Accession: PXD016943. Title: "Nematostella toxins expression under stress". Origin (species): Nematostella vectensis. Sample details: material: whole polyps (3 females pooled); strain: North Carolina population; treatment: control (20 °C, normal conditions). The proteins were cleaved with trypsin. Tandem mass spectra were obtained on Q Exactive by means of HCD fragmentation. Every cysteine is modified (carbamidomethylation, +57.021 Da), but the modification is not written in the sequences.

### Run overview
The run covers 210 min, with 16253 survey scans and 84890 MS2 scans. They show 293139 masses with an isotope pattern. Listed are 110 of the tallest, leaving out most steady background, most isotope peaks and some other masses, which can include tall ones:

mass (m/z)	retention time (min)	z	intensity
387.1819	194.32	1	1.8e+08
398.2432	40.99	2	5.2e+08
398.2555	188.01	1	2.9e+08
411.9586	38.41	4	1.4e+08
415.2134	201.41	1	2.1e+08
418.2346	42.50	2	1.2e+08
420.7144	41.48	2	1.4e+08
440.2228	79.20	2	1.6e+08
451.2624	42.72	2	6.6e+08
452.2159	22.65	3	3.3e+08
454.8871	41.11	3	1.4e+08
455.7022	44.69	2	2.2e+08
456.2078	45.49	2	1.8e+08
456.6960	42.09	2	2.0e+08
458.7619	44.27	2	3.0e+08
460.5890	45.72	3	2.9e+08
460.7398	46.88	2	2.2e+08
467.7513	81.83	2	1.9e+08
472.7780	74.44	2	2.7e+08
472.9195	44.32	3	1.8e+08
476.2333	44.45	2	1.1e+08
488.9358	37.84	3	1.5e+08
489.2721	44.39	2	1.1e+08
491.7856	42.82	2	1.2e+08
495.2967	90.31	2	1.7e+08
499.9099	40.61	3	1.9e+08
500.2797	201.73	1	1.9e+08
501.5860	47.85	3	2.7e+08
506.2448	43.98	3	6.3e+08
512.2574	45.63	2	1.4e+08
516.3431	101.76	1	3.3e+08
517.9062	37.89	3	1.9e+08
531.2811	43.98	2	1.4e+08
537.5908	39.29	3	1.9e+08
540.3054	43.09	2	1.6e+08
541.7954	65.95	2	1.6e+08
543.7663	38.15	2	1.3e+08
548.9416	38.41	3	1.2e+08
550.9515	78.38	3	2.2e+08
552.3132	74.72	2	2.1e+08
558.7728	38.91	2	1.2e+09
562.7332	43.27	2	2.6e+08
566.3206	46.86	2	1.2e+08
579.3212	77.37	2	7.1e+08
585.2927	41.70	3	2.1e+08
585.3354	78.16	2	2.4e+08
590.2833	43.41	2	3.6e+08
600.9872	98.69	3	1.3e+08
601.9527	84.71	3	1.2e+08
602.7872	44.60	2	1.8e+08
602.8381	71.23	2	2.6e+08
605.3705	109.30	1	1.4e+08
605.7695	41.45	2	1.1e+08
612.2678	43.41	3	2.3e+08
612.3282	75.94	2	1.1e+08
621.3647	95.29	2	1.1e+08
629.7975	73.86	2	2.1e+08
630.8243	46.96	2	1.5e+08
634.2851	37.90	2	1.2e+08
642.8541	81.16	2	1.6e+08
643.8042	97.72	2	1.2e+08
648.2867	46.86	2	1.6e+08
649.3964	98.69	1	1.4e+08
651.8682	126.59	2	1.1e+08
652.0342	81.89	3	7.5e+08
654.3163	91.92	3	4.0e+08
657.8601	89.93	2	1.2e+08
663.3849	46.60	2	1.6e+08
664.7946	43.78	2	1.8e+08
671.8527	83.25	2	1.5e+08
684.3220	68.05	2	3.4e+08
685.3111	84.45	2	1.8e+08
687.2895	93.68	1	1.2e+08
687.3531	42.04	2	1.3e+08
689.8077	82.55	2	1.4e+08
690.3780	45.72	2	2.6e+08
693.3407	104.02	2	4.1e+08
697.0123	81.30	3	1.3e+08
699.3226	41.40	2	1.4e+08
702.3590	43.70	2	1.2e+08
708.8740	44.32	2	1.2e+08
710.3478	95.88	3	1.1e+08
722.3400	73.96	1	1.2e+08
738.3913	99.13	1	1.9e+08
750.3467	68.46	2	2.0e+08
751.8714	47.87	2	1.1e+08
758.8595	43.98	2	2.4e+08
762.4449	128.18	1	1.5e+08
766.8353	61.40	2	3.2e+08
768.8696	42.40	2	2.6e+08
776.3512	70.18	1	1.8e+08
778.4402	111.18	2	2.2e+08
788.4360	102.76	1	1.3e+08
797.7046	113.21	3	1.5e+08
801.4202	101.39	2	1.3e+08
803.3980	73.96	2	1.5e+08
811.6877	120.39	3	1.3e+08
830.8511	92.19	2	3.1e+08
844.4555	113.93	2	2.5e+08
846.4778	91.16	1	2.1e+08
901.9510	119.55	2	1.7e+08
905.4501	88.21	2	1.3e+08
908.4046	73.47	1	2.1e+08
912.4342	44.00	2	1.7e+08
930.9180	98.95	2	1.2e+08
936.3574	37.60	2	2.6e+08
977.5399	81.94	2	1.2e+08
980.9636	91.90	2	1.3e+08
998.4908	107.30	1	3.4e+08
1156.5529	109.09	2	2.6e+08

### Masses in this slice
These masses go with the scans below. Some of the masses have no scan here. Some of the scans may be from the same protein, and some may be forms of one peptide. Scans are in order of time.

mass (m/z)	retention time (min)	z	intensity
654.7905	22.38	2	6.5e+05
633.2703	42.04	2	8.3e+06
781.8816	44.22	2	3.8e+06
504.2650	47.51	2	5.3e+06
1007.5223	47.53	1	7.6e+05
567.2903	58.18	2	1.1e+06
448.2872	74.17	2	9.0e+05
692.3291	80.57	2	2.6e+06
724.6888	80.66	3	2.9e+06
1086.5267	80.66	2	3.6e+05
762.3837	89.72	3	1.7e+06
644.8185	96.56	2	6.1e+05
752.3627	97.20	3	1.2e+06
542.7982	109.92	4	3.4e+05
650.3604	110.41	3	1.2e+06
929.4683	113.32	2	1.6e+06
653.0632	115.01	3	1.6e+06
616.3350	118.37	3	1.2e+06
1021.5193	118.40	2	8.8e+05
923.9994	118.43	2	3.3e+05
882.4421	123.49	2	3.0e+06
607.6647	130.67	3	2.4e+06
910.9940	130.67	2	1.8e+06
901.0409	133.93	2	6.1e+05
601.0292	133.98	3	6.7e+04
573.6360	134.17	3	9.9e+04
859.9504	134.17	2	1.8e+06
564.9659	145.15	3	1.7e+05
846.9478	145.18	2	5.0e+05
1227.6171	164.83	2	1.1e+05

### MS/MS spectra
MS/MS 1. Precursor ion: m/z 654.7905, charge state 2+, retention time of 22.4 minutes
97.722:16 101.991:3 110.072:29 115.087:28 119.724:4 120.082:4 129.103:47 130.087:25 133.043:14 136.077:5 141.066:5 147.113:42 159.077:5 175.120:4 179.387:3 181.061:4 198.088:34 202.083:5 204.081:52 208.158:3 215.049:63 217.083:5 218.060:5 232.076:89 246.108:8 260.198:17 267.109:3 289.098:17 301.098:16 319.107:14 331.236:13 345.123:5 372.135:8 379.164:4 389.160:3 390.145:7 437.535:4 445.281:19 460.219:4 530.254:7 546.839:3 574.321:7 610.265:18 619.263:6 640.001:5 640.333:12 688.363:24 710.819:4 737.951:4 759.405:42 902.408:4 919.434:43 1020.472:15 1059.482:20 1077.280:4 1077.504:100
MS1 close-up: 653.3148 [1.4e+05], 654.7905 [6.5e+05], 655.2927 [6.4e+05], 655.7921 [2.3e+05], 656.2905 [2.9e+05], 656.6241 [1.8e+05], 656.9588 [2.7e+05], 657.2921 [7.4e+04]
Leading candidate: ACGTCANENAIK
Reliability: 99%
From: (S)-3-amino-2-methylpropionate transaminase (NEMVEDRAFT_v1g227385, A7SPT6)
Identified fragments:
m/z 147.11: y1
m/z 260.20: y2
m/z 331.24: y3
m/z 445.28: y4
m/z 574.32: y5
m/z 688.36: y6
m/z 759.41: y7
m/z 919.43: y8
m/z 460.22: y8++
m/z 1020.47: y9
m/z 1077.50: y10
m/z 619.26: y11++
m/z 232.08: b2
m/z 289.10: b3
m/z 390.15: b4
m/z 129.10: y1-H2O
m/z 130.09: y1-NH3
m/z 902.41: y8-NH3
m/z 1059.48: y10-H2O
m/z 530.25: y10-H2O++
m/z 610.27: y11-H2O++
m/z 372.14: b4-H2O
m/z 204.08: a2
m/z 141.07: int GT-H2O
m/z 159.08: int GT
m/z 218.06: int CG
m/z 301.10: int CGT-H2O
m/z 319.11: int CGT
m/z 133.04: immonium C(cam)

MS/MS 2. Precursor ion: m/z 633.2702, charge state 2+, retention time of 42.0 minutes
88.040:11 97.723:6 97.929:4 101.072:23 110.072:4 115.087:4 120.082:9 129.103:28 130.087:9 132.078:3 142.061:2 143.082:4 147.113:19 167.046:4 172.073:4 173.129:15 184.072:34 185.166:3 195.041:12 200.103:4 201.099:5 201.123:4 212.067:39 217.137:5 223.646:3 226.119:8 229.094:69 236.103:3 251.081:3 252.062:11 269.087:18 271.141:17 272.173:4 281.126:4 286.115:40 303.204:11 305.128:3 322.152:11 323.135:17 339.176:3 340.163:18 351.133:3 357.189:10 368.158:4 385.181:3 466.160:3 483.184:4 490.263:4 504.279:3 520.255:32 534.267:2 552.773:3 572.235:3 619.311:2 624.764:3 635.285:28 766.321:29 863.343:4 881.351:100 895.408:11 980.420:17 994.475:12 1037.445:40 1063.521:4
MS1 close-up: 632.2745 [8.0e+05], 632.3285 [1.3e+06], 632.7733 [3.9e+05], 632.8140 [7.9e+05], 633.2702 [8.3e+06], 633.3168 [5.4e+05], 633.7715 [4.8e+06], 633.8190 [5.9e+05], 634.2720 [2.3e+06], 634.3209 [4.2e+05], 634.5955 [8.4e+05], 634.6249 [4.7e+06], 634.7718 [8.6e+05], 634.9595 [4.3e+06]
Leading candidate: NNGVDMDGCGVK
Reliability: 99%
From: (S)-3-amino-2-methylpropionate transaminase (NEMVEDRAFT_v1g227385, A7SPT6)
Identified fragments:
m/z 147.11: y1
m/z 303.20: y3
m/z 520.26: y5
m/z 635.29: y6
m/z 766.32: y7
m/z 881.35: y8
m/z 980.42: y9
m/z 1037.45: y10
m/z 229.09: b2
m/z 286.12: b3
m/z 385.18: b4
m/z 129.10: y1-H2O
m/z 130.09: y1-NH3
m/z 863.34: y8-H2O
m/z 212.07: b2-NH3
m/z 269.09: b3-NH3
m/z 368.16: b4-NH3
m/z 483.18: b5-NH3
m/z 201.10: a2
m/z 357.19: a4
m/z 172.07: int NG
m/z 271.14: int NGV
m/z 88.04: immonium D

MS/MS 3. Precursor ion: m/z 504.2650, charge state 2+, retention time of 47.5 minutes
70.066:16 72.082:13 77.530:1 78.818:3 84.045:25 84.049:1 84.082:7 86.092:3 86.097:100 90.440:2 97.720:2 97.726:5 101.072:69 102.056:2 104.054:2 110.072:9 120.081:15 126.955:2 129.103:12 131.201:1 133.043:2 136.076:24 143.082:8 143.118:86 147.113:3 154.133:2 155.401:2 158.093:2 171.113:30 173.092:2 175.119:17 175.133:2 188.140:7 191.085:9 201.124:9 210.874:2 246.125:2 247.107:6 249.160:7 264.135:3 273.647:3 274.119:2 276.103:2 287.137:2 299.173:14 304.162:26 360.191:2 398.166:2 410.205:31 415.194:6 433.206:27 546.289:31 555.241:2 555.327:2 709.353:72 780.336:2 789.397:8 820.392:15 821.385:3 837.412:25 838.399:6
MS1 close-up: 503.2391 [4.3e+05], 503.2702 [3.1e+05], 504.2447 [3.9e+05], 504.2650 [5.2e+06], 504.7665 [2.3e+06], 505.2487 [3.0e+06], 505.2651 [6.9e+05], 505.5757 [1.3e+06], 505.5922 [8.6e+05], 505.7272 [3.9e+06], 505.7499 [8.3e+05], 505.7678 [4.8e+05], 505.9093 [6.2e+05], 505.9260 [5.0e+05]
Leading candidate: GLQYIEER
Reliability: 99%
From: (S)-3-amino-2-methylpropionate transaminase (NEMVEDRAFT_v1g227385, A7SPT6)
Identified fragments:
m/z 175.12: y1
m/z 304.16: y2
m/z 433.21: y3
m/z 546.29: y4
m/z 273.65: y4++
m/z 709.35: y5
m/z 837.41: y6
m/z 171.11: b2
m/z 299.17: b3
m/z 158.09: y1-NH3
m/z 287.14: y2-NH3
m/z 415.19: y3-H2O
m/z 820.39: y6-NH3
m/z 410.21: y6-H2O++
m/z 143.12: a2
m/z 84.05: immonium E-H2O
m/z 86.10: immonium L/I
m/z 101.07: immonium Q
m/z 102.06: immonium E
m/z 136.08: immonium Y

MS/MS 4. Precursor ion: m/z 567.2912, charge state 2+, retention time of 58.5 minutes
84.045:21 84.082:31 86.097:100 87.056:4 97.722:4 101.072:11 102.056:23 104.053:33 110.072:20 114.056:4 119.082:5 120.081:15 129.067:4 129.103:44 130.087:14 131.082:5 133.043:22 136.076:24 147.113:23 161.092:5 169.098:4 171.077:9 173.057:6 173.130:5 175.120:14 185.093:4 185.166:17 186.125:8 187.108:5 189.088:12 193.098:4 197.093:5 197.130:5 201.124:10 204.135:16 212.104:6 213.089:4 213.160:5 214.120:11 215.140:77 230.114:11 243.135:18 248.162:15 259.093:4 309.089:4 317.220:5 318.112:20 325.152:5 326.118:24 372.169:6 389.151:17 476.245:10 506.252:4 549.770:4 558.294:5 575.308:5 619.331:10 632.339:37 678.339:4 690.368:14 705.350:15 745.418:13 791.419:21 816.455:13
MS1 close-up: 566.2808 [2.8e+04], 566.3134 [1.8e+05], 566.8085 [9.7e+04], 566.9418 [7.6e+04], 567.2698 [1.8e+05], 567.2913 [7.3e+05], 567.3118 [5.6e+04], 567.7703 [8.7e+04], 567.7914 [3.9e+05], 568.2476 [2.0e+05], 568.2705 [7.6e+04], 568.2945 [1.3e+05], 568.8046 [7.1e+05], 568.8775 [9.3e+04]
Leading candidate: (ac)-ATQTALEETK
Reliability: 90%
From: Thioredoxin-like fold domain-containing protein (NEMVEDRAFT_v1g101055, A7S1P8)
Identified fragments:
m/z 147.11: y1
m/z 248.16: y2
m/z 506.25: y4
m/z 619.33: y5
m/z 690.37: y6
m/z 791.42: y7
m/z 114.06: b1
m/z 129.10: y1-H2O
m/z 130.09: y1-NH3
m/z 197.09: b2-H2O
m/z 325.15: b3-H2O
m/z 187.11: a2
m/z 84.05: immonium E-H2O
m/z 84.08: immonium K-NH3
m/z 86.10: immonium L/I
m/z 101.07: immonium Q
m/z 102.06: immonium E

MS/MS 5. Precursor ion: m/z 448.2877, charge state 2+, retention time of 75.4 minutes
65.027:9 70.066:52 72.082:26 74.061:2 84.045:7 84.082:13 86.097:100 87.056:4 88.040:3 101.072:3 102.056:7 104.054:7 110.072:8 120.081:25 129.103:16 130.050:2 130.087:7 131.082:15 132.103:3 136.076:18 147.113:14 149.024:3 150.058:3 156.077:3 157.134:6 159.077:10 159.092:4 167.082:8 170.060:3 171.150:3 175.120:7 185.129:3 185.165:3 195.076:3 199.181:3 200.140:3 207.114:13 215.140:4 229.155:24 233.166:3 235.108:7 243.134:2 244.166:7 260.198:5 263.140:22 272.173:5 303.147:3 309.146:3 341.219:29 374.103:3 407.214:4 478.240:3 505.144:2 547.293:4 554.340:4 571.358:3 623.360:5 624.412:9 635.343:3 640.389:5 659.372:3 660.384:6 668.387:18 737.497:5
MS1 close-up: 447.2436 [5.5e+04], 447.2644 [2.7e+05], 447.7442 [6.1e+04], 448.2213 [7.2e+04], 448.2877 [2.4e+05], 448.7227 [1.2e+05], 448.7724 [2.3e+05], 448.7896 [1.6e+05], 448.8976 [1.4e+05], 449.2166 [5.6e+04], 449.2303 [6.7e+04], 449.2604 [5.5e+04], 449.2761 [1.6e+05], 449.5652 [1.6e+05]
Leading candidate: SALGLLPPK
Reliability: 99%
From: (S)-3-amino-2-methylpropionate transaminase (NEMVEDRAFT_v1g227385, A7SPT6)
Identified fragments:
m/z 147.11: y1
m/z 244.17: y2
m/z 341.22: y3
m/z 624.41: y6
m/z 737.50: y7
m/z 159.08: b2
m/z 129.10: y1-H2O
m/z 130.09: y1-NH3
m/z 131.08: a2
m/z 157.13: int AL-CO
m/z 185.13: int AL
m/z 70.07: immonium P
m/z 84.08: immonium K-NH3
m/z 86.10: immonium L/I

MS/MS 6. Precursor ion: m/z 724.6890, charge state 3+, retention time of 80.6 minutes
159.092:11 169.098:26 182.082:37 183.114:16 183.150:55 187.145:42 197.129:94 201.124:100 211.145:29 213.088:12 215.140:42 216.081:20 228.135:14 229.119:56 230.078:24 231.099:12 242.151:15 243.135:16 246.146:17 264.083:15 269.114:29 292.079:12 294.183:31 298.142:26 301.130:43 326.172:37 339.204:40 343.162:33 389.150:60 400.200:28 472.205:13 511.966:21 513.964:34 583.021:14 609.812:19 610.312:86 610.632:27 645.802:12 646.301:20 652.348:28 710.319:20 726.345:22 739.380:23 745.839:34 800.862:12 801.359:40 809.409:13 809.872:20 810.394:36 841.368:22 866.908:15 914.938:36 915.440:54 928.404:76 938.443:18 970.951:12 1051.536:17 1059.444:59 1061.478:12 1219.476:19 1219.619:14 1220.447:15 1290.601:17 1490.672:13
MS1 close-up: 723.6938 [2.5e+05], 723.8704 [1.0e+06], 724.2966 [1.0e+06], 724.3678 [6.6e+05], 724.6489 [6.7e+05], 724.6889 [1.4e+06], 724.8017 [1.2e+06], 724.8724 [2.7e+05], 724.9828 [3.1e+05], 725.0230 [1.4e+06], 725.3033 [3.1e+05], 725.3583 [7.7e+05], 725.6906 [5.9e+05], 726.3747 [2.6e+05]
Leading candidate: ITEPIQAEGGDNHASPNFFK
Reliability: 90%
From: (S)-3-amino-2-methylpropionate transaminase (NEMVEDRAFT_v1g227385, A7SPT6)
Identified fragments:
m/z 294.18: y2
m/z 652.35: y5
m/z 739.38: y6
m/z 1290.60: y12
m/z 645.80: y12++
m/z 710.32: y13++
m/z 1490.67: y14
m/z 745.84: y14++
m/z 809.87: y15++
m/z 914.94: y17++
m/z 215.14: b2
m/z 801.36: y15-NH3++
m/z 970.95: y18-NH3++
m/z 197.13: b2-H2O
m/z 326.17: b3-H2O
m/z 800.86: b16-NH3++
m/z 187.15: a2
m/z 230.08: int GGD
m/z 339.20: int PIQ
m/z 915.44: y17++ isotope

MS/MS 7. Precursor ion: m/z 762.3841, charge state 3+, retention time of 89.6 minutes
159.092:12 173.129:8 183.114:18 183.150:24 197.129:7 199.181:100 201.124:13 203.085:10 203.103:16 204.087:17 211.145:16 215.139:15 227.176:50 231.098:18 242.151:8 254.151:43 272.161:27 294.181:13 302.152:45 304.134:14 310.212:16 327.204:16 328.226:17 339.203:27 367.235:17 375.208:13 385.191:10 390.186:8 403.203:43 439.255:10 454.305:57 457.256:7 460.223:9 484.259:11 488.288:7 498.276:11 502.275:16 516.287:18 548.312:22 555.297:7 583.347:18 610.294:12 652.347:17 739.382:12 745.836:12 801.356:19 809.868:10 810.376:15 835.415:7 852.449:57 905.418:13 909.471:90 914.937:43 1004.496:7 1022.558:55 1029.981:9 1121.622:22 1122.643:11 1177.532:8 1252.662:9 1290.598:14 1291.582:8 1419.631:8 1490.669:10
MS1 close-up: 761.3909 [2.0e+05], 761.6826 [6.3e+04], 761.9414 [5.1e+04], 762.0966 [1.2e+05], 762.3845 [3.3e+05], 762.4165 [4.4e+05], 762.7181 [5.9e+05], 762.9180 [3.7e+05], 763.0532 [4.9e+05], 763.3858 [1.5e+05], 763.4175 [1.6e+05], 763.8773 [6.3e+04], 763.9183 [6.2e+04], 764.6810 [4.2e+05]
Relative to scan 6, this peptide measures about 113.09 Da heavier. Recurring here: scan 6's y2, y5, y6, y12, y14, y14++, y15++ and y17++. Shifted by that mass: scan 6's b2 to 328.23 (b3 here).
Leading candidate: LITEPIQAEGGDNHASPNFFK
Reliability: 99%
From: (S)-3-amino-2-methylpropionate transaminase (NEMVEDRAFT_v1g227385, A7SPT6)
Identified fragments:
m/z 294.18: y2
m/z 555.30: y4
m/z 652.35: y5
m/z 739.38: y6
m/z 1290.60: y12
m/z 1419.63: y13
m/z 1490.67: y14
m/z 745.84: y14++
m/z 809.87: y15++
m/z 914.94: y17++
m/z 1029.98: y19++
m/z 227.18: b2
m/z 328.23: b3
m/z 801.36: y15-NH3++
m/z 310.21: b3-H2O
m/z 439.26: b4-H2O
m/z 199.18: a2
m/z 339.20: int PIQ
m/z 810.38: y15++ isotope

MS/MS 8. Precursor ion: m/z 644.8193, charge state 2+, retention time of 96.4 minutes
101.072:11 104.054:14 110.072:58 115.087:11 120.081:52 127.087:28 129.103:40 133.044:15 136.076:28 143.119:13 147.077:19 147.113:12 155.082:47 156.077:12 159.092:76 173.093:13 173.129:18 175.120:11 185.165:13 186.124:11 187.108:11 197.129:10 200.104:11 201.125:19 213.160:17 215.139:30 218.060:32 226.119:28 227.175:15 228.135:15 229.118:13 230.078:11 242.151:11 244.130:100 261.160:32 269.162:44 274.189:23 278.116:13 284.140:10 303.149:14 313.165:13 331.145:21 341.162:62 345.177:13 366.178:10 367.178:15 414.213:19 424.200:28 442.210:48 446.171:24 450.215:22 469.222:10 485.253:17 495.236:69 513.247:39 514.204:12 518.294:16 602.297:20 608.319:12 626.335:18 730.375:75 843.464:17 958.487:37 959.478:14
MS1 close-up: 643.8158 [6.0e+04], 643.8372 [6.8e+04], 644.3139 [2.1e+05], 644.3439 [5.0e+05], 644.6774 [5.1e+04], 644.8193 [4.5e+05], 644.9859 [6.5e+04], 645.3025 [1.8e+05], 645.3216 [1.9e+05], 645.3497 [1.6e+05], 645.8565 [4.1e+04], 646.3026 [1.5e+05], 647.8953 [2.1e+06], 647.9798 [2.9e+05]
Leading candidate: CGIDLPDLETR
Reliability: 99%
From: (S)-3-amino-2-methylpropionate transaminase (NEMVEDRAFT_v1g227385, A7SPT6)
Identified fragments:
m/z 175.12: y1
m/z 518.29: y4
m/z 730.38: y6
m/z 843.46: y7
m/z 958.49: y8
m/z 218.06: b2
m/z 331.15: b3
m/z 446.17: b4
m/z 133.04: a1
m/z 303.15: a3

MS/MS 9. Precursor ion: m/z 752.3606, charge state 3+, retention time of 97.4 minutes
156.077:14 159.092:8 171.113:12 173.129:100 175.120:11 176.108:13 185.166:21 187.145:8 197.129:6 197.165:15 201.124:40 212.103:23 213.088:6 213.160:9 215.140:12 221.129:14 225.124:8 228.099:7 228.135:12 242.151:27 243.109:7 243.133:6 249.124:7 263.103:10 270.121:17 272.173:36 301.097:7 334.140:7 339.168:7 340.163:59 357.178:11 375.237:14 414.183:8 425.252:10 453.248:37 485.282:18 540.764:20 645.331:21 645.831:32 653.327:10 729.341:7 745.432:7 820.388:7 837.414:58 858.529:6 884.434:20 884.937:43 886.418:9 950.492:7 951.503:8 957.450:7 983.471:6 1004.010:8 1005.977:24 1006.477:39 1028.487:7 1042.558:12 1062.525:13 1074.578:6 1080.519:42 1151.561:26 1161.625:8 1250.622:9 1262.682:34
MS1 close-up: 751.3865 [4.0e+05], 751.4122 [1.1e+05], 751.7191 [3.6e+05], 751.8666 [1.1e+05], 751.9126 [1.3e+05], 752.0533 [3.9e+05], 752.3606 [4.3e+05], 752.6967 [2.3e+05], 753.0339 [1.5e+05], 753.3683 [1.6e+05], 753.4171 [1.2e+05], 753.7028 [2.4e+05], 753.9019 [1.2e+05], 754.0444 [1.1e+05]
Leading candidate: TVFDAEDNLVAPPHDIDCVK
Reliability: 90%
From: N-acetyl-D-glucosamine kinase (NEMVEDRAFT_v1g204972, A7S0N7)
Identified fragments:
m/z 886.42: y7
m/z 983.47: y8
m/z 1080.52: y9
m/z 540.76: y9++
m/z 1151.56: y10
m/z 1250.62: y11
m/z 201.12: b2
m/z 1062.53: y9-H2O
m/z 173.13: a2
m/z 334.14: int FDA

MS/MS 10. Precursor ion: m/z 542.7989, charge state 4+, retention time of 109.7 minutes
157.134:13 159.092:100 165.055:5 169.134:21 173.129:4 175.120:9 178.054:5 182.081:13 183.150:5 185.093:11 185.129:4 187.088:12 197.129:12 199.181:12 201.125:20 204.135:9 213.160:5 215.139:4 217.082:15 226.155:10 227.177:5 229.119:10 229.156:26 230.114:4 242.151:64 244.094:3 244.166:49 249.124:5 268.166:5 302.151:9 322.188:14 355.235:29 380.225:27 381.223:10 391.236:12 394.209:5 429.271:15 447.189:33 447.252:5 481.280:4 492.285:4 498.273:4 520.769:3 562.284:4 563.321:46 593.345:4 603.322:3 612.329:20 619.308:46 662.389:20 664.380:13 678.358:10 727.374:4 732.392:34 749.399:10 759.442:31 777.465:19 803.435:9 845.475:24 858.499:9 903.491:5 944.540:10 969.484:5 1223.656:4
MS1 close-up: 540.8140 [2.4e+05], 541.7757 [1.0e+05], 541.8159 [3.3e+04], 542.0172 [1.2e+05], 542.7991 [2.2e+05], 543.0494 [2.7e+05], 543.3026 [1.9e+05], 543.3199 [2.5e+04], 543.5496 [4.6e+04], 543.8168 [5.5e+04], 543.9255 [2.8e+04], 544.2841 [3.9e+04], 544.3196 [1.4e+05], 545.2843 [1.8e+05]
Leading candidate: AIHKVDIPSFDWPVATFPK
Reliability: 99%
From: (S)-3-amino-2-methylpropionate transaminase (NEMVEDRAFT_v1g227385, A7SPT6)
Identified fragments:
m/z 244.17: y2
m/z 391.24: y3
m/z 492.29: y4
m/z 563.32: y5
m/z 662.39: y6
m/z 759.44: y7
m/z 380.23: y7++
m/z 185.13: b2
m/z 322.19: b3
m/z 664.38: b6
m/z 777.47: b7
m/z 481.28: b9++
m/z 1223.66: b11
m/z 612.33: b11++
m/z 803.44: b14++
m/z 226.16: y2-H2O
m/z 603.32: b11-H2O++
m/z 157.13: a2
m/z 169.13: int PV-CO
m/z 185.09: int PS
m/z 197.13: int PV
m/z 201.13: int DI-CO
m/z 229.12: int DI
m/z 249.12: int TF
m/z 268.17: int PVA
m/z 447.19: int PSFD
m/z 159.09: immonium W

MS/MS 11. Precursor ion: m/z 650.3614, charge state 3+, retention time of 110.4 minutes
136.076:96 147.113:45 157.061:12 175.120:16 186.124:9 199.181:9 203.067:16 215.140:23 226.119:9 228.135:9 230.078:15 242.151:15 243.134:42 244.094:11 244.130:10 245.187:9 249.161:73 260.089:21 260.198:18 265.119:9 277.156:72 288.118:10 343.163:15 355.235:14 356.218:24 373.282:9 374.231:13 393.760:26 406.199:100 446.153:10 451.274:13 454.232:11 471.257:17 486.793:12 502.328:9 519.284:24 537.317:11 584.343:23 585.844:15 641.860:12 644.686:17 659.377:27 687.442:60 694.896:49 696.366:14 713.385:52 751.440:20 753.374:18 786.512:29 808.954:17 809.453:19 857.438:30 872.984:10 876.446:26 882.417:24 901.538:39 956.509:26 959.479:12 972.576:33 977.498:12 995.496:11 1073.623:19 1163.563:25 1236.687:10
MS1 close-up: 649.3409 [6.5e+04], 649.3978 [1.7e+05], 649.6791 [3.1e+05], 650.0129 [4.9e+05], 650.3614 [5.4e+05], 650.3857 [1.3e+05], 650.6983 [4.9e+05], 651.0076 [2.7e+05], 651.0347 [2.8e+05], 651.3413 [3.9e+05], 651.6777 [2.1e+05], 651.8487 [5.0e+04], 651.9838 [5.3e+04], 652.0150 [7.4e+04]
Leading candidate: KDNLIEYTADVGKELLK
Reliability: 99%
From: (S)-3-amino-2-methylpropionate transaminase (NEMVEDRAFT_v1g227385, A7SPT6)
Identified fragments:
m/z 147.11: y1
m/z 260.20: y2
m/z 373.28: y3
m/z 502.33: y4
m/z 687.44: y6
m/z 786.51: y7
m/z 393.76: y7++
m/z 901.54: y8
m/z 451.27: y8++
m/z 972.58: y9
m/z 486.79: y9++
m/z 1073.62: y10
m/z 537.32: y10++
m/z 1236.69: y11
m/z 244.13: b2
m/z 471.26: b4
m/z 584.34: b5
m/z 713.39: b6
m/z 876.45: b7
m/z 977.50: b8
m/z 1163.56: b10
m/z 226.12: b2-H2O
m/z 454.23: b4-NH3
m/z 696.37: b6-NH3
m/z 959.48: b8-H2O
m/z 644.69: p-NH3+++
m/z 186.12: int GK
m/z 215.14: int IE-CO
m/z 228.14: int NL
m/z 230.08: int DN
m/z 243.13: int IE
m/z 265.12: int YT
m/z 288.12: int TAD
m/z 343.16: int DNL
m/z 356.22: int LIE
m/z 406.20: int IEY
m/z 519.28: int LIEY
m/z 136.08: immonium Y

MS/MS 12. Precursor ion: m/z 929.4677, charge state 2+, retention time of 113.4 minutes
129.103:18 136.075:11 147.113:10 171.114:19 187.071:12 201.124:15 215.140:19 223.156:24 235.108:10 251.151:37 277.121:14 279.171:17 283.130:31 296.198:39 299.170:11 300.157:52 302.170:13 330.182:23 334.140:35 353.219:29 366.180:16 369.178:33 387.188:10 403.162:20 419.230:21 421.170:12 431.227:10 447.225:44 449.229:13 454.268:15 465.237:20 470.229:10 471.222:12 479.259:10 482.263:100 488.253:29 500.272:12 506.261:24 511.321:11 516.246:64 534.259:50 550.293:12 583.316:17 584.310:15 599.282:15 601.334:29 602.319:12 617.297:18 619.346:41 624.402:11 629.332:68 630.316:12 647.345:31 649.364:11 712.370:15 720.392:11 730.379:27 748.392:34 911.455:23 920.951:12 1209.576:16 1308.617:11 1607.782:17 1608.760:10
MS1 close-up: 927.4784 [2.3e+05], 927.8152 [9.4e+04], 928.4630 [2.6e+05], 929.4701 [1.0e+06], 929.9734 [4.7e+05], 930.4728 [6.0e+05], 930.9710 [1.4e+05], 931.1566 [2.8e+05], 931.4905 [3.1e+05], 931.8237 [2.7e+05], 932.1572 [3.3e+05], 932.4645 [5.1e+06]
Leading candidate: HLDLAVNTMDSVLNGMK
Reliability: 99%
From: (S)-3-amino-2-methylpropionate transaminase (NEMVEDRAFT_v1g227385, A7SPT6)
Identified fragments:
m/z 147.11: y1
m/z 748.39: y7
m/z 1209.58: y11
m/z 1308.62: y12
m/z 1607.78: y15
m/z 251.15: b2
m/z 366.18: b3
m/z 479.26: b4
m/z 550.29: b5
m/z 649.36: b6
m/z 599.28: b11++
m/z 129.10: y1-H2O
m/z 730.38: y7-H2O
m/z 223.16: a2
m/z 920.95: p-NH3++

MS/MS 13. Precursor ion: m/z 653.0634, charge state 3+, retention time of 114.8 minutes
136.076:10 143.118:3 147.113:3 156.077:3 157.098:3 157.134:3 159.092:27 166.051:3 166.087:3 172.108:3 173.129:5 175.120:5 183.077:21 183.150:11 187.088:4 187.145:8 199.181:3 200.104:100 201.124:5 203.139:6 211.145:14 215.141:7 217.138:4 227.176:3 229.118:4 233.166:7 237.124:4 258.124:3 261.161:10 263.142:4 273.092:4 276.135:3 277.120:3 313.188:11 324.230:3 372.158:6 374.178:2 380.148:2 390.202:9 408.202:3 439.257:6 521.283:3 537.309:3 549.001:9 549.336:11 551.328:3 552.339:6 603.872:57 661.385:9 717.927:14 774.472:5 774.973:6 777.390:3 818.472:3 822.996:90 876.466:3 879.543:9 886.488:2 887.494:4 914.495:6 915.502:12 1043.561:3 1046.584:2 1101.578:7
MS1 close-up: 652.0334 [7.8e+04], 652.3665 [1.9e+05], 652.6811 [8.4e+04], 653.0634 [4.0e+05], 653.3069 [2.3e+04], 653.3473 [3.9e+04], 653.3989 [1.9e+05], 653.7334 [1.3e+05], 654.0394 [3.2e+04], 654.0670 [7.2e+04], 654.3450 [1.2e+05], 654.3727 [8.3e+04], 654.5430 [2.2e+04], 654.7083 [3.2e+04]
Leading candidate: AQIPLIDPVLLERPGGLR
Reliability: 90%
From: N-acetyl-D-glucosamine kinase (NEMVEDRAFT_v1g204972, A7S0N7)
Identified fragments:
m/z 175.12: y1
m/z 603.87: y11++
m/z 661.39: y12++
m/z 717.93: y13++
m/z 774.47: y14++
m/z 823.00: y15++
m/z 549.00: y15+++
m/z 879.54: y16++
m/z 200.10: b2
m/z 313.19: b3
m/z 183.08: b2-NH3
m/z 172.11: a2
m/z 183.15: int IP-CO
m/z 199.18: int LI-CO
m/z 201.12: int ID-CO
m/z 211.15: int IP
m/z 227.18: int LI
m/z 229.12: int ID
m/z 324.23: int IPL
m/z 439.26: int PLID
m/z 552.34: int PVLLE
m/z 549.34: y15+++ isotope
m/z 774.97: y14++ isotope

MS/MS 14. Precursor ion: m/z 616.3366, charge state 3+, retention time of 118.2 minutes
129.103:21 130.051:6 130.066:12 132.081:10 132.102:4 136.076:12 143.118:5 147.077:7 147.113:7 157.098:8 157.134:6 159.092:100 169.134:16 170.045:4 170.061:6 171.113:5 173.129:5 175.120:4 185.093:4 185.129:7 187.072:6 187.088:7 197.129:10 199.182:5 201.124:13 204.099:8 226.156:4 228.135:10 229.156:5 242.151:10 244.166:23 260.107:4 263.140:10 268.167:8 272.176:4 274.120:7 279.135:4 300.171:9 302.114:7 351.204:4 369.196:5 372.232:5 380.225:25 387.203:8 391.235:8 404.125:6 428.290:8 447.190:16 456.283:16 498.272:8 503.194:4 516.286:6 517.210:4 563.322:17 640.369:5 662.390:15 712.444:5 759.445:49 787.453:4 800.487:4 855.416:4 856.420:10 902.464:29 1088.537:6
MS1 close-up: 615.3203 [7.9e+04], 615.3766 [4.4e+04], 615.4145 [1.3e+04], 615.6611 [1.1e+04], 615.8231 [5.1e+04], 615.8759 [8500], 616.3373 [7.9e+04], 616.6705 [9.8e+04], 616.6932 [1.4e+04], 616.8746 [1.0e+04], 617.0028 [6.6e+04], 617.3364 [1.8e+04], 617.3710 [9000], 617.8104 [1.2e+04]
Relative to scan 10, this peptide measures about 321.18 Da lighter. The peaks in common include scan 10's y2, y3, y5, y6, y7 and y7++. Shifted by that mass: that scan's b7 to 456.28 (b4 here), b11 to 902.46 (b8 here).
Leading candidate: KVDIPSFDWPVATFPK
Reliability: 99%
From: (S)-3-amino-2-methylpropionate transaminase (NEMVEDRAFT_v1g227385, A7SPT6)
Identified fragments:
m/z 147.11: y1
m/z 244.17: y2
m/z 391.24: y3
m/z 563.32: y5
m/z 662.39: y6
m/z 759.45: y7
m/z 380.23: y7++
m/z 456.28: b4
m/z 640.37: b6
m/z 902.46: b8
m/z 1088.54: b9
m/z 129.10: y1-H2O
m/z 226.16: y2-H2O
m/z 268.17: b5-H2O++
m/z 428.29: a4
m/z 143.12: int VA-CO
m/z 157.10: int PS-CO
m/z 169.13: int PV-CO
m/z 171.11: int VA
m/z 185.09: int PS
m/z 197.13: int PV
m/z 274.12: int DW-CO
m/z 302.11: int DW
m/z 447.19: int PSFD
m/z 516.29: int PVATF
m/z 159.09: immonium W

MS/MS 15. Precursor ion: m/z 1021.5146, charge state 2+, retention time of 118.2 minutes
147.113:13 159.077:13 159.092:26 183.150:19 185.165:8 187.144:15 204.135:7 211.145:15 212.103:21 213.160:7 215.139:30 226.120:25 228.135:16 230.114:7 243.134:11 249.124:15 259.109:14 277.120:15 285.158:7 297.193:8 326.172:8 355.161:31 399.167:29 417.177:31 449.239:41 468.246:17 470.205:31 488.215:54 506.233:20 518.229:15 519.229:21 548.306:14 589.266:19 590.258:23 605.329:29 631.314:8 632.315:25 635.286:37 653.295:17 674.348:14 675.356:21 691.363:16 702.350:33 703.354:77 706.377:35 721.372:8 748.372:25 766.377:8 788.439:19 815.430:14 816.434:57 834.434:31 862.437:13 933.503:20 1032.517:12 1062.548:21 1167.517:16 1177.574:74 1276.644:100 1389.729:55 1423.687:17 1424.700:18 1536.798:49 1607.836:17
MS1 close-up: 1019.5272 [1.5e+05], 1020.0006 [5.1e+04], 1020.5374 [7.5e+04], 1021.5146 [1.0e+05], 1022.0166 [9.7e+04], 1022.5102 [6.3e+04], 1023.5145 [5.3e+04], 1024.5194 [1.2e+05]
Leading candidate: EFGTAFIVDEVQTGVGSTGK
Reliability: 99%
From: (S)-3-amino-2-methylpropionate transaminase (NEMVEDRAFT_v1g227385, A7SPT6)
Identified fragments:
m/z 147.11: y1
m/z 204.14: y2
m/z 449.24: y5
m/z 548.31: y6
m/z 605.33: y7
m/z 706.38: y8
m/z 834.43: y9
m/z 933.50: y10
m/z 1062.55: y11
m/z 1177.57: y12
m/z 1276.64: y13
m/z 1389.73: y14
m/z 1536.80: y15
m/z 1607.84: y16
m/z 277.12: b2
m/z 506.23: b5
m/z 653.30: b6
m/z 766.38: b7
m/z 816.43: y9-H2O
m/z 259.11: b2-H2O
m/z 417.18: b4-H2O
m/z 488.22: b5-H2O
m/z 635.29: b6-H2O
m/z 748.37: b7-H2O
m/z 249.12: a2
m/z 159.08: int GT
m/z 185.17: int IV-CO
m/z 212.10: int QT-H2O
m/z 213.16: int IV
m/z 228.14: int VQ
m/z 230.11: int QT

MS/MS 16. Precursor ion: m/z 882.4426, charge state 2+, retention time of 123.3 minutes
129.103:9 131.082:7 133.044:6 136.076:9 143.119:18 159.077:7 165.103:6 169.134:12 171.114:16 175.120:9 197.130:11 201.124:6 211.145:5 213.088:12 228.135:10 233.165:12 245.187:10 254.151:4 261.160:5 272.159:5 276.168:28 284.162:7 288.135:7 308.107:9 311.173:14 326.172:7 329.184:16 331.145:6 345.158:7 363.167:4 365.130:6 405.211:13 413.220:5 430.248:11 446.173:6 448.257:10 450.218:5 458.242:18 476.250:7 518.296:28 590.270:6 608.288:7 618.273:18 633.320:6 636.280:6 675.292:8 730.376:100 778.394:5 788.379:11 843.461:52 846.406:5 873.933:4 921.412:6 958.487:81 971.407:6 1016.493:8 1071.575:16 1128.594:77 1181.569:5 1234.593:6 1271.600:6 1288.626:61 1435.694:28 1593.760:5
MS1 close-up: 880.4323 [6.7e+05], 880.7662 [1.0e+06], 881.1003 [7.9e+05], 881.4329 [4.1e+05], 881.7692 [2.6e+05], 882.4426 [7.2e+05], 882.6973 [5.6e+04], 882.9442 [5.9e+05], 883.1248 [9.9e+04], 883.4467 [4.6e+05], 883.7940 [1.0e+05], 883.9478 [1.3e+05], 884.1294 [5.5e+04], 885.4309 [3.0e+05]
Compared with scan 8, this peptide measures about 475.25 Da heavier. Recurring here: that scan's y1, y4, y6, y7 and y8. Moved by the same mass: that scan's b4 to 921.41 (b9 here).
Leading candidate: GLGTFCGIDLPDLETR
Reliability: 99%
From: (S)-3-amino-2-methylpropionate transaminase (NEMVEDRAFT_v1g227385, A7SPT6)
Identified fragments:
m/z 175.12: y1
m/z 276.17: y2
m/z 405.21: y3
m/z 518.30: y4
m/z 633.32: y5
m/z 730.38: y6
m/z 843.46: y7
m/z 958.49: y8
m/z 1071.58: y9
m/z 1128.59: y10
m/z 1288.63: y11
m/z 1435.69: y12
m/z 1593.76: y14
m/z 171.11: b2
m/z 228.14: b3
m/z 329.18: b4
m/z 476.25: b5
m/z 636.28: b6
m/z 921.41: b9
m/z 1271.60: y11-NH3
m/z 311.17: b4-H2O
m/z 458.24: b5-H2O
m/z 618.27: b6-H2O
m/z 675.29: b7-H2O
m/z 788.38: b8-H2O
m/z 1016.49: b10-H2O
m/z 143.12: a2
m/z 448.26: a5
m/z 608.29: a6
m/z 873.93: p-NH3++
m/z 131.08: int GT-CO
m/z 159.08: int GT
m/z 211.15: int LP
m/z 213.09: int PD
m/z 254.15: int LGT-H2O
m/z 272.16: int LGT
m/z 308.11: int FC
m/z 326.17: int DLP
m/z 331.15: int CGI
m/z 365.13: int FCG
m/z 446.17: int CGID
m/z 133.04: immonium C(cam)

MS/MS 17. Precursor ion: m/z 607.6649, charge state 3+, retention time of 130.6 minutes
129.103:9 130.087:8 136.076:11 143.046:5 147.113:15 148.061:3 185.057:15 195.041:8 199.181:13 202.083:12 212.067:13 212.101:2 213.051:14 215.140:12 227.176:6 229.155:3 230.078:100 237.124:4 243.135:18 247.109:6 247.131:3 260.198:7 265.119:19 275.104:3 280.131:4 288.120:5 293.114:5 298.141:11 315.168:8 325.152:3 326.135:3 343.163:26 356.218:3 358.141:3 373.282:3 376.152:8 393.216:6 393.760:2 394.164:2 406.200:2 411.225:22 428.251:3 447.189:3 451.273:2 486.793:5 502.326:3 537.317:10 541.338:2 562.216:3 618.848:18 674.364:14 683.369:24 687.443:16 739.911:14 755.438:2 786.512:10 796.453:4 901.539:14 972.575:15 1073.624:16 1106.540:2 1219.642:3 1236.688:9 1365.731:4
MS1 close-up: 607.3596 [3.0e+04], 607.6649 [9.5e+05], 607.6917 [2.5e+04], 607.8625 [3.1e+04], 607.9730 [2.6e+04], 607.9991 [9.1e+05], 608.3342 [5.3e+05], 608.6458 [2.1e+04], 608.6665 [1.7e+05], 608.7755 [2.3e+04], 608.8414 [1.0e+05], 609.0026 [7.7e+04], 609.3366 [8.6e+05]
Against scan 11, this peptide measures about 128.09 Da lighter. The peaks in common include that scan's y7++, y8, y8++, y9, y9++, y10, y10++ and y11. Moved by the same mass: that scan's b4 to 343.16 (b3 here).
Leading candidate: DNLIEYTADVGKELLK
Reliability: 99%
From: (S)-3-amino-2-methylpropionate transaminase (NEMVEDRAFT_v1g227385, A7SPT6)
Identified fragments:
m/z 147.11: y1
m/z 260.20: y2
m/z 373.28: y3
m/z 502.33: y4
m/z 687.44: y6
m/z 786.51: y7
m/z 393.76: y7++
m/z 901.54: y8
m/z 451.27: y8++
m/z 972.58: y9
m/z 486.79: y9++
m/z 1073.62: y10
m/z 537.32: y10++
m/z 1236.69: y11
m/z 618.85: y11++
m/z 1365.73: y12
m/z 683.37: y12++
m/z 739.91: y13++
m/z 796.45: y14++
m/z 230.08: b2
m/z 343.16: b3
m/z 129.10: y1-H2O
m/z 130.09: y1-NH3
m/z 674.36: y12-H2O++
m/z 212.07: b2-H2O
m/z 213.05: b2-NH3
m/z 325.15: b3-H2O
m/z 326.14: b3-NH3
m/z 202.08: a2
m/z 315.17: a3
m/z 199.18: int LI-CO
m/z 215.14: int IE-CO
m/z 227.18: int LI
m/z 237.12: int YT-CO
m/z 243.14: int IE
m/z 247.11: int YT-H2O
m/z 265.12: int YT
m/z 275.10: int EY-H2O
m/z 288.12: int TAD
m/z 293.11: int EY
m/z 356.22: int LIE
m/z 376.15: int EYT-H2O
m/z 394.16: int EYT
m/z 406.20: int IEY
m/z 428.25: int GKEL
m/z 136.08: immonium Y

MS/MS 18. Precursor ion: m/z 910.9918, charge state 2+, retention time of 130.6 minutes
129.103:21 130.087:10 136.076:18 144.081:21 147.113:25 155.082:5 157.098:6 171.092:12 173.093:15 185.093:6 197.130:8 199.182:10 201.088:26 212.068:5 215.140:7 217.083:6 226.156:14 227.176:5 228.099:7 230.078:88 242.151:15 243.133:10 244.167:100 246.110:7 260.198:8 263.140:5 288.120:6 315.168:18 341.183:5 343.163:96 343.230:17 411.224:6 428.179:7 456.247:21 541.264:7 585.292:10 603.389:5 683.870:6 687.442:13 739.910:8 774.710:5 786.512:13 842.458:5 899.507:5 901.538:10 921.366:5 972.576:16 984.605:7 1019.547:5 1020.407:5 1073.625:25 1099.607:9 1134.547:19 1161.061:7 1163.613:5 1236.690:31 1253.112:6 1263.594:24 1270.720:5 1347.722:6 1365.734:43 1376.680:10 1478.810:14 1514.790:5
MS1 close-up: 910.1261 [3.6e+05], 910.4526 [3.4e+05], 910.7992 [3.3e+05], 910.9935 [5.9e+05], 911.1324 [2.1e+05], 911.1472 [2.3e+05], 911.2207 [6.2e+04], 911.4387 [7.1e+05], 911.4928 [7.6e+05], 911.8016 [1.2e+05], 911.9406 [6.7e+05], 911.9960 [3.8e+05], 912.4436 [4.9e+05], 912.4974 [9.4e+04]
The same neutral mass as scan 17, at another charge and at about the same time. Shared peaks include scan 17's y6, y7, y8, y9, y10, y11, y12 and y13++.
Leading candidate: DNLIEYTADVGKELLK
Reliability: 99%
From: (S)-3-amino-2-methylpropionate transaminase (NEMVEDRAFT_v1g227385, A7SPT6)
Identified fragments:
m/z 147.11: y1
m/z 260.20: y2
m/z 687.44: y6
m/z 786.51: y7
m/z 901.54: y8
m/z 972.58: y9
m/z 1073.63: y10
m/z 1236.69: y11
m/z 1365.73: y12
m/z 1478.81: y13
m/z 739.91: y13++
m/z 230.08: b2
m/z 343.16: b3
m/z 456.25: b4
m/z 585.29: b5
m/z 1134.55: b10
m/z 129.10: y1-H2O
m/z 130.09: y1-NH3
m/z 1347.72: y12-H2O
m/z 212.07: b2-H2O
m/z 315.17: a3
m/z 155.08: int TA-H2O
m/z 157.10: int VG
m/z 173.09: int TA
m/z 199.18: int LI-CO
m/z 215.14: int IE-CO
m/z 227.18: int LI
m/z 243.13: int IE
m/z 288.12: int TAD
m/z 136.08: immonium Y

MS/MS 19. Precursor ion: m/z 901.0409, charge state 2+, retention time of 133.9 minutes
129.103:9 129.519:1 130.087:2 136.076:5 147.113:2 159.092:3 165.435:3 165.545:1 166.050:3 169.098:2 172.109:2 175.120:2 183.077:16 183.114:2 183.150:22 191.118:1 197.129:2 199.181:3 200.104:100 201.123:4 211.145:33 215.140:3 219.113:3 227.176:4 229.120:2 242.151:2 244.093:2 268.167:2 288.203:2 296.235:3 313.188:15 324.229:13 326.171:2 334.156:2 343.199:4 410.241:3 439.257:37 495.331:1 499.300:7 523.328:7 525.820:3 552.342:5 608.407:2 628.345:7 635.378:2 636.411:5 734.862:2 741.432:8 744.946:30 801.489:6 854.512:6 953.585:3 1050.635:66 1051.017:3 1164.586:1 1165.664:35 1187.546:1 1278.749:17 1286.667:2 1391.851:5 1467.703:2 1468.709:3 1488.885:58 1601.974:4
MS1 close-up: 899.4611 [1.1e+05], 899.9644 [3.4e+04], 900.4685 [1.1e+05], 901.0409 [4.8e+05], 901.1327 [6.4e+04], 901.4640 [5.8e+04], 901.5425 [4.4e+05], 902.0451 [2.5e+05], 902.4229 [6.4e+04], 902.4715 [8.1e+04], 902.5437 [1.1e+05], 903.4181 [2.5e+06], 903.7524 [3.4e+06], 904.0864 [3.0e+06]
Compared with scan 13, this peptide measures about 156.10 Da lighter. Recurring here: scan 13's b2 and b3. Moved by the same mass, divided by the ion's charge: that scan's y11++ to 525.82 (y10++ here), y15++ to 744.95 (y14++ here), y16++ to 801.49 (y15++ here).
Leading candidate: AQIPLIDPVLLERPGGL
Reliability: 99%
From: N-acetyl-D-glucosamine kinase (NEMVEDRAFT_v1g204972, A7S0N7)
Identified fragments:
m/z 343.20: y4
m/z 499.30: y5
m/z 628.35: y6
m/z 741.43: y7
m/z 854.51: y8
m/z 953.59: y9
m/z 1050.64: y10
m/z 525.82: y10++
m/z 1165.66: y11
m/z 1278.75: y12
m/z 1488.89: y14
m/z 744.95: y14++
m/z 1601.97: y15
m/z 801.49: y15++
m/z 200.10: b2
m/z 313.19: b3
m/z 410.24: b4
m/z 523.33: b5
m/z 636.41: b6
m/z 183.08: b2-NH3
m/z 172.11: a2
m/z 495.33: a5
m/z 183.15: int IP-CO
m/z 197.13: int PV
m/z 199.18: int LI-CO
m/z 201.12: int ID-CO
m/z 211.15: int IP
m/z 227.18: int LI
m/z 229.12: int ID
m/z 242.15: int QI
m/z 324.23: int IPL
m/z 326.17: int IDP
m/z 439.26: int PLID
m/z 552.34: int PVLLE
m/z 635.38: int PLIDPV

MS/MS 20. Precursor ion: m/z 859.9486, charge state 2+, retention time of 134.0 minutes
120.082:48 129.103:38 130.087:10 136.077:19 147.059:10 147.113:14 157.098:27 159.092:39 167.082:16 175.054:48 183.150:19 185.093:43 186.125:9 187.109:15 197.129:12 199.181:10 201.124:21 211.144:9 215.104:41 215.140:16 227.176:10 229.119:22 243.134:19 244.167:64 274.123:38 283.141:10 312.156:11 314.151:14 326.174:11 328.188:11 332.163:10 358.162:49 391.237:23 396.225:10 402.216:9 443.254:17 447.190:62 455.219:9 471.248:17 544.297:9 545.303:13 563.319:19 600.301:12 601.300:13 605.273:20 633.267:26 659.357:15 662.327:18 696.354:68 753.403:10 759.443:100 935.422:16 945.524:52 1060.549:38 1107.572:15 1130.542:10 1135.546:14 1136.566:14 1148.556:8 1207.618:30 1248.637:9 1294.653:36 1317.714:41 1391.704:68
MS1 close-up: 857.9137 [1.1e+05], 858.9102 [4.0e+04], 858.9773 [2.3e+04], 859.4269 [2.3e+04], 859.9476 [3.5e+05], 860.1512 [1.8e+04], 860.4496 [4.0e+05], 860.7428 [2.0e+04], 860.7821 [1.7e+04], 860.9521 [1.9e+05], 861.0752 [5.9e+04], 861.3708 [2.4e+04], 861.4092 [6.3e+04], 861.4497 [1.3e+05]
Compared with scan 14, this peptide measures about 128.11 Da lighter. Shared peaks include scan 14's y1, y2, y3, y5 and y7.
Leading candidate: VDIPSFDWPVATFPK
Reliability: 99%
From: (S)-3-amino-2-methylpropionate transaminase (NEMVEDRAFT_v1g227385, A7SPT6)
Identified fragments:
m/z 147.11: y1
m/z 244.17: y2
m/z 391.24: y3
m/z 563.32: y5
m/z 759.44: y7
m/z 945.52: y8
m/z 1060.55: y9
m/z 1207.62: y10
m/z 1294.65: y11
m/z 1391.70: y12
m/z 696.35: y12++
m/z 215.10: b2
m/z 328.19: b3
m/z 129.10: y1-H2O
m/z 130.09: y1-NH3
m/z 187.11: a2
m/z 157.10: int PS-CO
m/z 167.08: int PS-H2O
m/z 183.15: int IP-CO
m/z 185.09: int PS
m/z 197.13: int PV
m/z 201.12: int DI-CO
m/z 211.14: int IP
m/z 229.12: int DI
m/z 314.15: int PSF-H2O
m/z 326.17: int DIP
m/z 332.16: int PSF
m/z 447.19: int PSFD
m/z 633.27: int PSFDW
m/z 120.08: immonium F
m/z 159.09: immonium W

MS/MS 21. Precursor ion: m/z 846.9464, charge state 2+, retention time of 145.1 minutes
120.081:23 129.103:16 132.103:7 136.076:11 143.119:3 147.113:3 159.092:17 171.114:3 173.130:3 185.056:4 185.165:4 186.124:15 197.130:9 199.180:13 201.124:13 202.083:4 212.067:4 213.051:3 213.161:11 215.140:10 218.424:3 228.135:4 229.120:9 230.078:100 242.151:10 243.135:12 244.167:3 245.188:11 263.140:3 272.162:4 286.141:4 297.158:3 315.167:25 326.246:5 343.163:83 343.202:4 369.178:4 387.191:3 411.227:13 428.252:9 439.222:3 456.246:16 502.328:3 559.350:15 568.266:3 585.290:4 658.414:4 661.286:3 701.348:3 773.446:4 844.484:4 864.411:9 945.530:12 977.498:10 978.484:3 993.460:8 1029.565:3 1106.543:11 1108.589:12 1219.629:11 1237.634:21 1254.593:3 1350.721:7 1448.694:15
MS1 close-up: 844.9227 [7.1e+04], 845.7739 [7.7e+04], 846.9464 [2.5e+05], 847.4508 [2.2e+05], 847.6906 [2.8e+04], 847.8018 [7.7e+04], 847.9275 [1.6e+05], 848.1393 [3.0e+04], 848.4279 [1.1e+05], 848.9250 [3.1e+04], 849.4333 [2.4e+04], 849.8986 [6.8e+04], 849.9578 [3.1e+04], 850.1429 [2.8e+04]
Against scan 18, this peptide measures about 128.09 Da lighter. Recurring here: that scan's b2, b3, b4 and b5. Shifted by that mass: that scan's y2 to 132.10 (y1 here), y6 to 559.35 (y5 here), y7 to 658.41 (y6 here), y8 to 773.45 (y7 here), y9 to 844.48 (y8 here).
Leading candidate: DNLIEYTADVGKELL
Reliability: 99%
From: (S)-3-amino-2-methylpropionate transaminase (NEMVEDRAFT_v1g227385, A7SPT6)
Identified fragments:
m/z 132.10: y1
m/z 245.19: y2
m/z 502.33: y4
m/z 559.35: y5
m/z 658.41: y6
m/z 773.45: y7
m/z 844.48: y8
m/z 945.53: y9
m/z 1108.59: y10
m/z 1237.63: y11
m/z 1350.72: y12
m/z 230.08: b2
m/z 343.16: b3
m/z 456.25: b4
m/z 585.29: b5
m/z 1448.69: b13
m/z 1219.63: y11-H2O
m/z 212.07: b2-H2O
m/z 213.05: b2-NH3
m/z 439.22: b4-NH3
m/z 568.27: b5-NH3
m/z 202.08: a2
m/z 315.17: a3
m/z 428.25: a4
m/z 186.12: int GK
m/z 215.14: int IE-CO
m/z 228.14: int NL
m/z 243.14: int IE
m/z 286.14: int ADV
m/z 387.19: int TADV
m/z 136.08: immonium Y

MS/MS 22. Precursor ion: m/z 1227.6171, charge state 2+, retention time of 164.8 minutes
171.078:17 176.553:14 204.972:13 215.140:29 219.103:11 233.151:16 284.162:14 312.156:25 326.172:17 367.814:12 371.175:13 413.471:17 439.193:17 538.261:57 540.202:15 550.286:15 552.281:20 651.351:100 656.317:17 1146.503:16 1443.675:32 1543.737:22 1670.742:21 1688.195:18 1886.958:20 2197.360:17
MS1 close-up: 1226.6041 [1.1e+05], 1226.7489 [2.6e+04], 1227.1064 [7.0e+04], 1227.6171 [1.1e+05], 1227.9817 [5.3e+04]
Leading candidate: VSDHVLPVDYDAMVETLFTSTL as its M+2 isotope
Reliability: 90%
From: N-acetyl-D-glucosamine kinase (NEMVEDRAFT_v1g204972, A7S0N7)
Identified fragments:
m/z 233.15: y2
m/z 439.19: b4
m/z 538.26: b5
m/z 651.35: b6
m/z 656.32: b12++
m/z 1670.74: b15
m/z 215.14: y2-H2O
m/z 550.29: y5-H2O
m/z 312.16: int PVD

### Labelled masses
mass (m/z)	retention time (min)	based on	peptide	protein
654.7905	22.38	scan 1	ACGTCANENAIK	(S)-3-amino-2-methylpropionate transaminase (A7SPT6)
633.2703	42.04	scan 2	NNGVDMDGCGVK	(S)-3-amino-2-methylpropionate transaminase (A7SPT6)
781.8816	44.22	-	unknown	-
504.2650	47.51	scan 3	GLQYIEER	(S)-3-amino-2-methylpropionate transaminase (A7SPT6)
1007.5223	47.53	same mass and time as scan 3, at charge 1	GLQYIEER	(S)-3-amino-2-methylpropionate transaminase (A7SPT6)
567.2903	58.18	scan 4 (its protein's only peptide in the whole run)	(ac)-ATQTALEETK	Thioredoxin-like fold domain-containing protein (A7S1P8) (rests on one peptide)
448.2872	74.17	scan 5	SALGLLPPK	(S)-3-amino-2-methylpropionate transaminase (A7SPT6)
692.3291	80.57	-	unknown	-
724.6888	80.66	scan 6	ITEPIQAEGGDNHASPNFFK	(S)-3-amino-2-methylpropionate transaminase (A7SPT6)
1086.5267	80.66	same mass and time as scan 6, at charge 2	ITEPIQAEGGDNHASPNFFK	(S)-3-amino-2-methylpropionate transaminase (A7SPT6)
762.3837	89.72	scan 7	LITEPIQAEGGDNHASPNFFK	(S)-3-amino-2-methylpropionate transaminase (A7SPT6)
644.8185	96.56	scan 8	CGIDLPDLETR	(S)-3-amino-2-methylpropionate transaminase (A7SPT6)
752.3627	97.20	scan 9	TVFDAEDNLVAPPHDIDCVK	N-acetyl-D-glucosamine kinase (A7S0N7)
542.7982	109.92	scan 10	AIHKVDIPSFDWPVATFPK	(S)-3-amino-2-methylpropionate transaminase (A7SPT6)
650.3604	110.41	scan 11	KDNLIEYTADVGKELLK	(S)-3-amino-2-methylpropionate transaminase (A7SPT6)
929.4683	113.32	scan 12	HLDLAVNTMDSVLNGMK	(S)-3-amino-2-methylpropionate transaminase (A7SPT6)
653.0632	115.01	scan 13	AQIPLIDPVLLERPGGLR	N-acetyl-D-glucosamine kinase (A7S0N7)
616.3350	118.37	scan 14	KVDIPSFDWPVATFPK	(S)-3-amino-2-methylpropionate transaminase (A7SPT6)
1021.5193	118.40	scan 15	EFGTAFIVDEVQTGVGSTGK	(S)-3-amino-2-methylpropionate transaminase (A7SPT6)
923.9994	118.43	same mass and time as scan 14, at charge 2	KVDIPSFDWPVATFPK	(S)-3-amino-2-methylpropionate transaminase (A7SPT6)
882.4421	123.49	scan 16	GLGTFCGIDLPDLETR	(S)-3-amino-2-methylpropionate transaminase (A7SPT6)
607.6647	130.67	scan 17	DNLIEYTADVGKELLK	(S)-3-amino-2-methylpropionate transaminase (A7SPT6)
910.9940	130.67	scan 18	DNLIEYTADVGKELLK	(S)-3-amino-2-methylpropionate transaminase (A7SPT6)
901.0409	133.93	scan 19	AQIPLIDPVLLERPGGL	N-acetyl-D-glucosamine kinase (A7S0N7)
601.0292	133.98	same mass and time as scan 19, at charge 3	AQIPLIDPVLLERPGGL	N-acetyl-D-glucosamine kinase (A7S0N7)
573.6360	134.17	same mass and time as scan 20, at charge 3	VDIPSFDWPVATFPK	(S)-3-amino-2-methylpropionate transaminase (A7SPT6)
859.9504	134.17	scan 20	VDIPSFDWPVATFPK	(S)-3-amino-2-methylpropionate transaminase (A7SPT6)
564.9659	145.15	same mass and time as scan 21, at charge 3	DNLIEYTADVGKELL	(S)-3-amino-2-methylpropionate transaminase (A7SPT6)
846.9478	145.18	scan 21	DNLIEYTADVGKELL	(S)-3-amino-2-methylpropionate transaminase (A7SPT6)
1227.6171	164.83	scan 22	VSDHVLPVDYDAMVETLFTSTL as its M+2 isotope	N-acetyl-D-glucosamine kinase (A7S0N7)

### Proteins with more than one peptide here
- Scans 1, 2, 3, 5, 6, 7, 8, 10, 11, 12, 14, 15, 16, 17, 18, 20 and 21: 16 peptides of (S)-3-amino-2-methylpropionate transaminase (NEMVEDRAFT_v1g227385, A7SPT6). These scans cover residues 84-92, 117-128, 187-205, 245-265, 273-292, 356-380, 390-405, 414-425 and 439-455 of its 463 residues.
- Scans 9, 13, 19 and 22: 4 peptides of N-acetyl-D-glucosamine kinase (NEMVEDRAFT_v1g204972, A7S0N7). These scans cover residues 171-190, 254-271 and 325-346 of its 346 residues.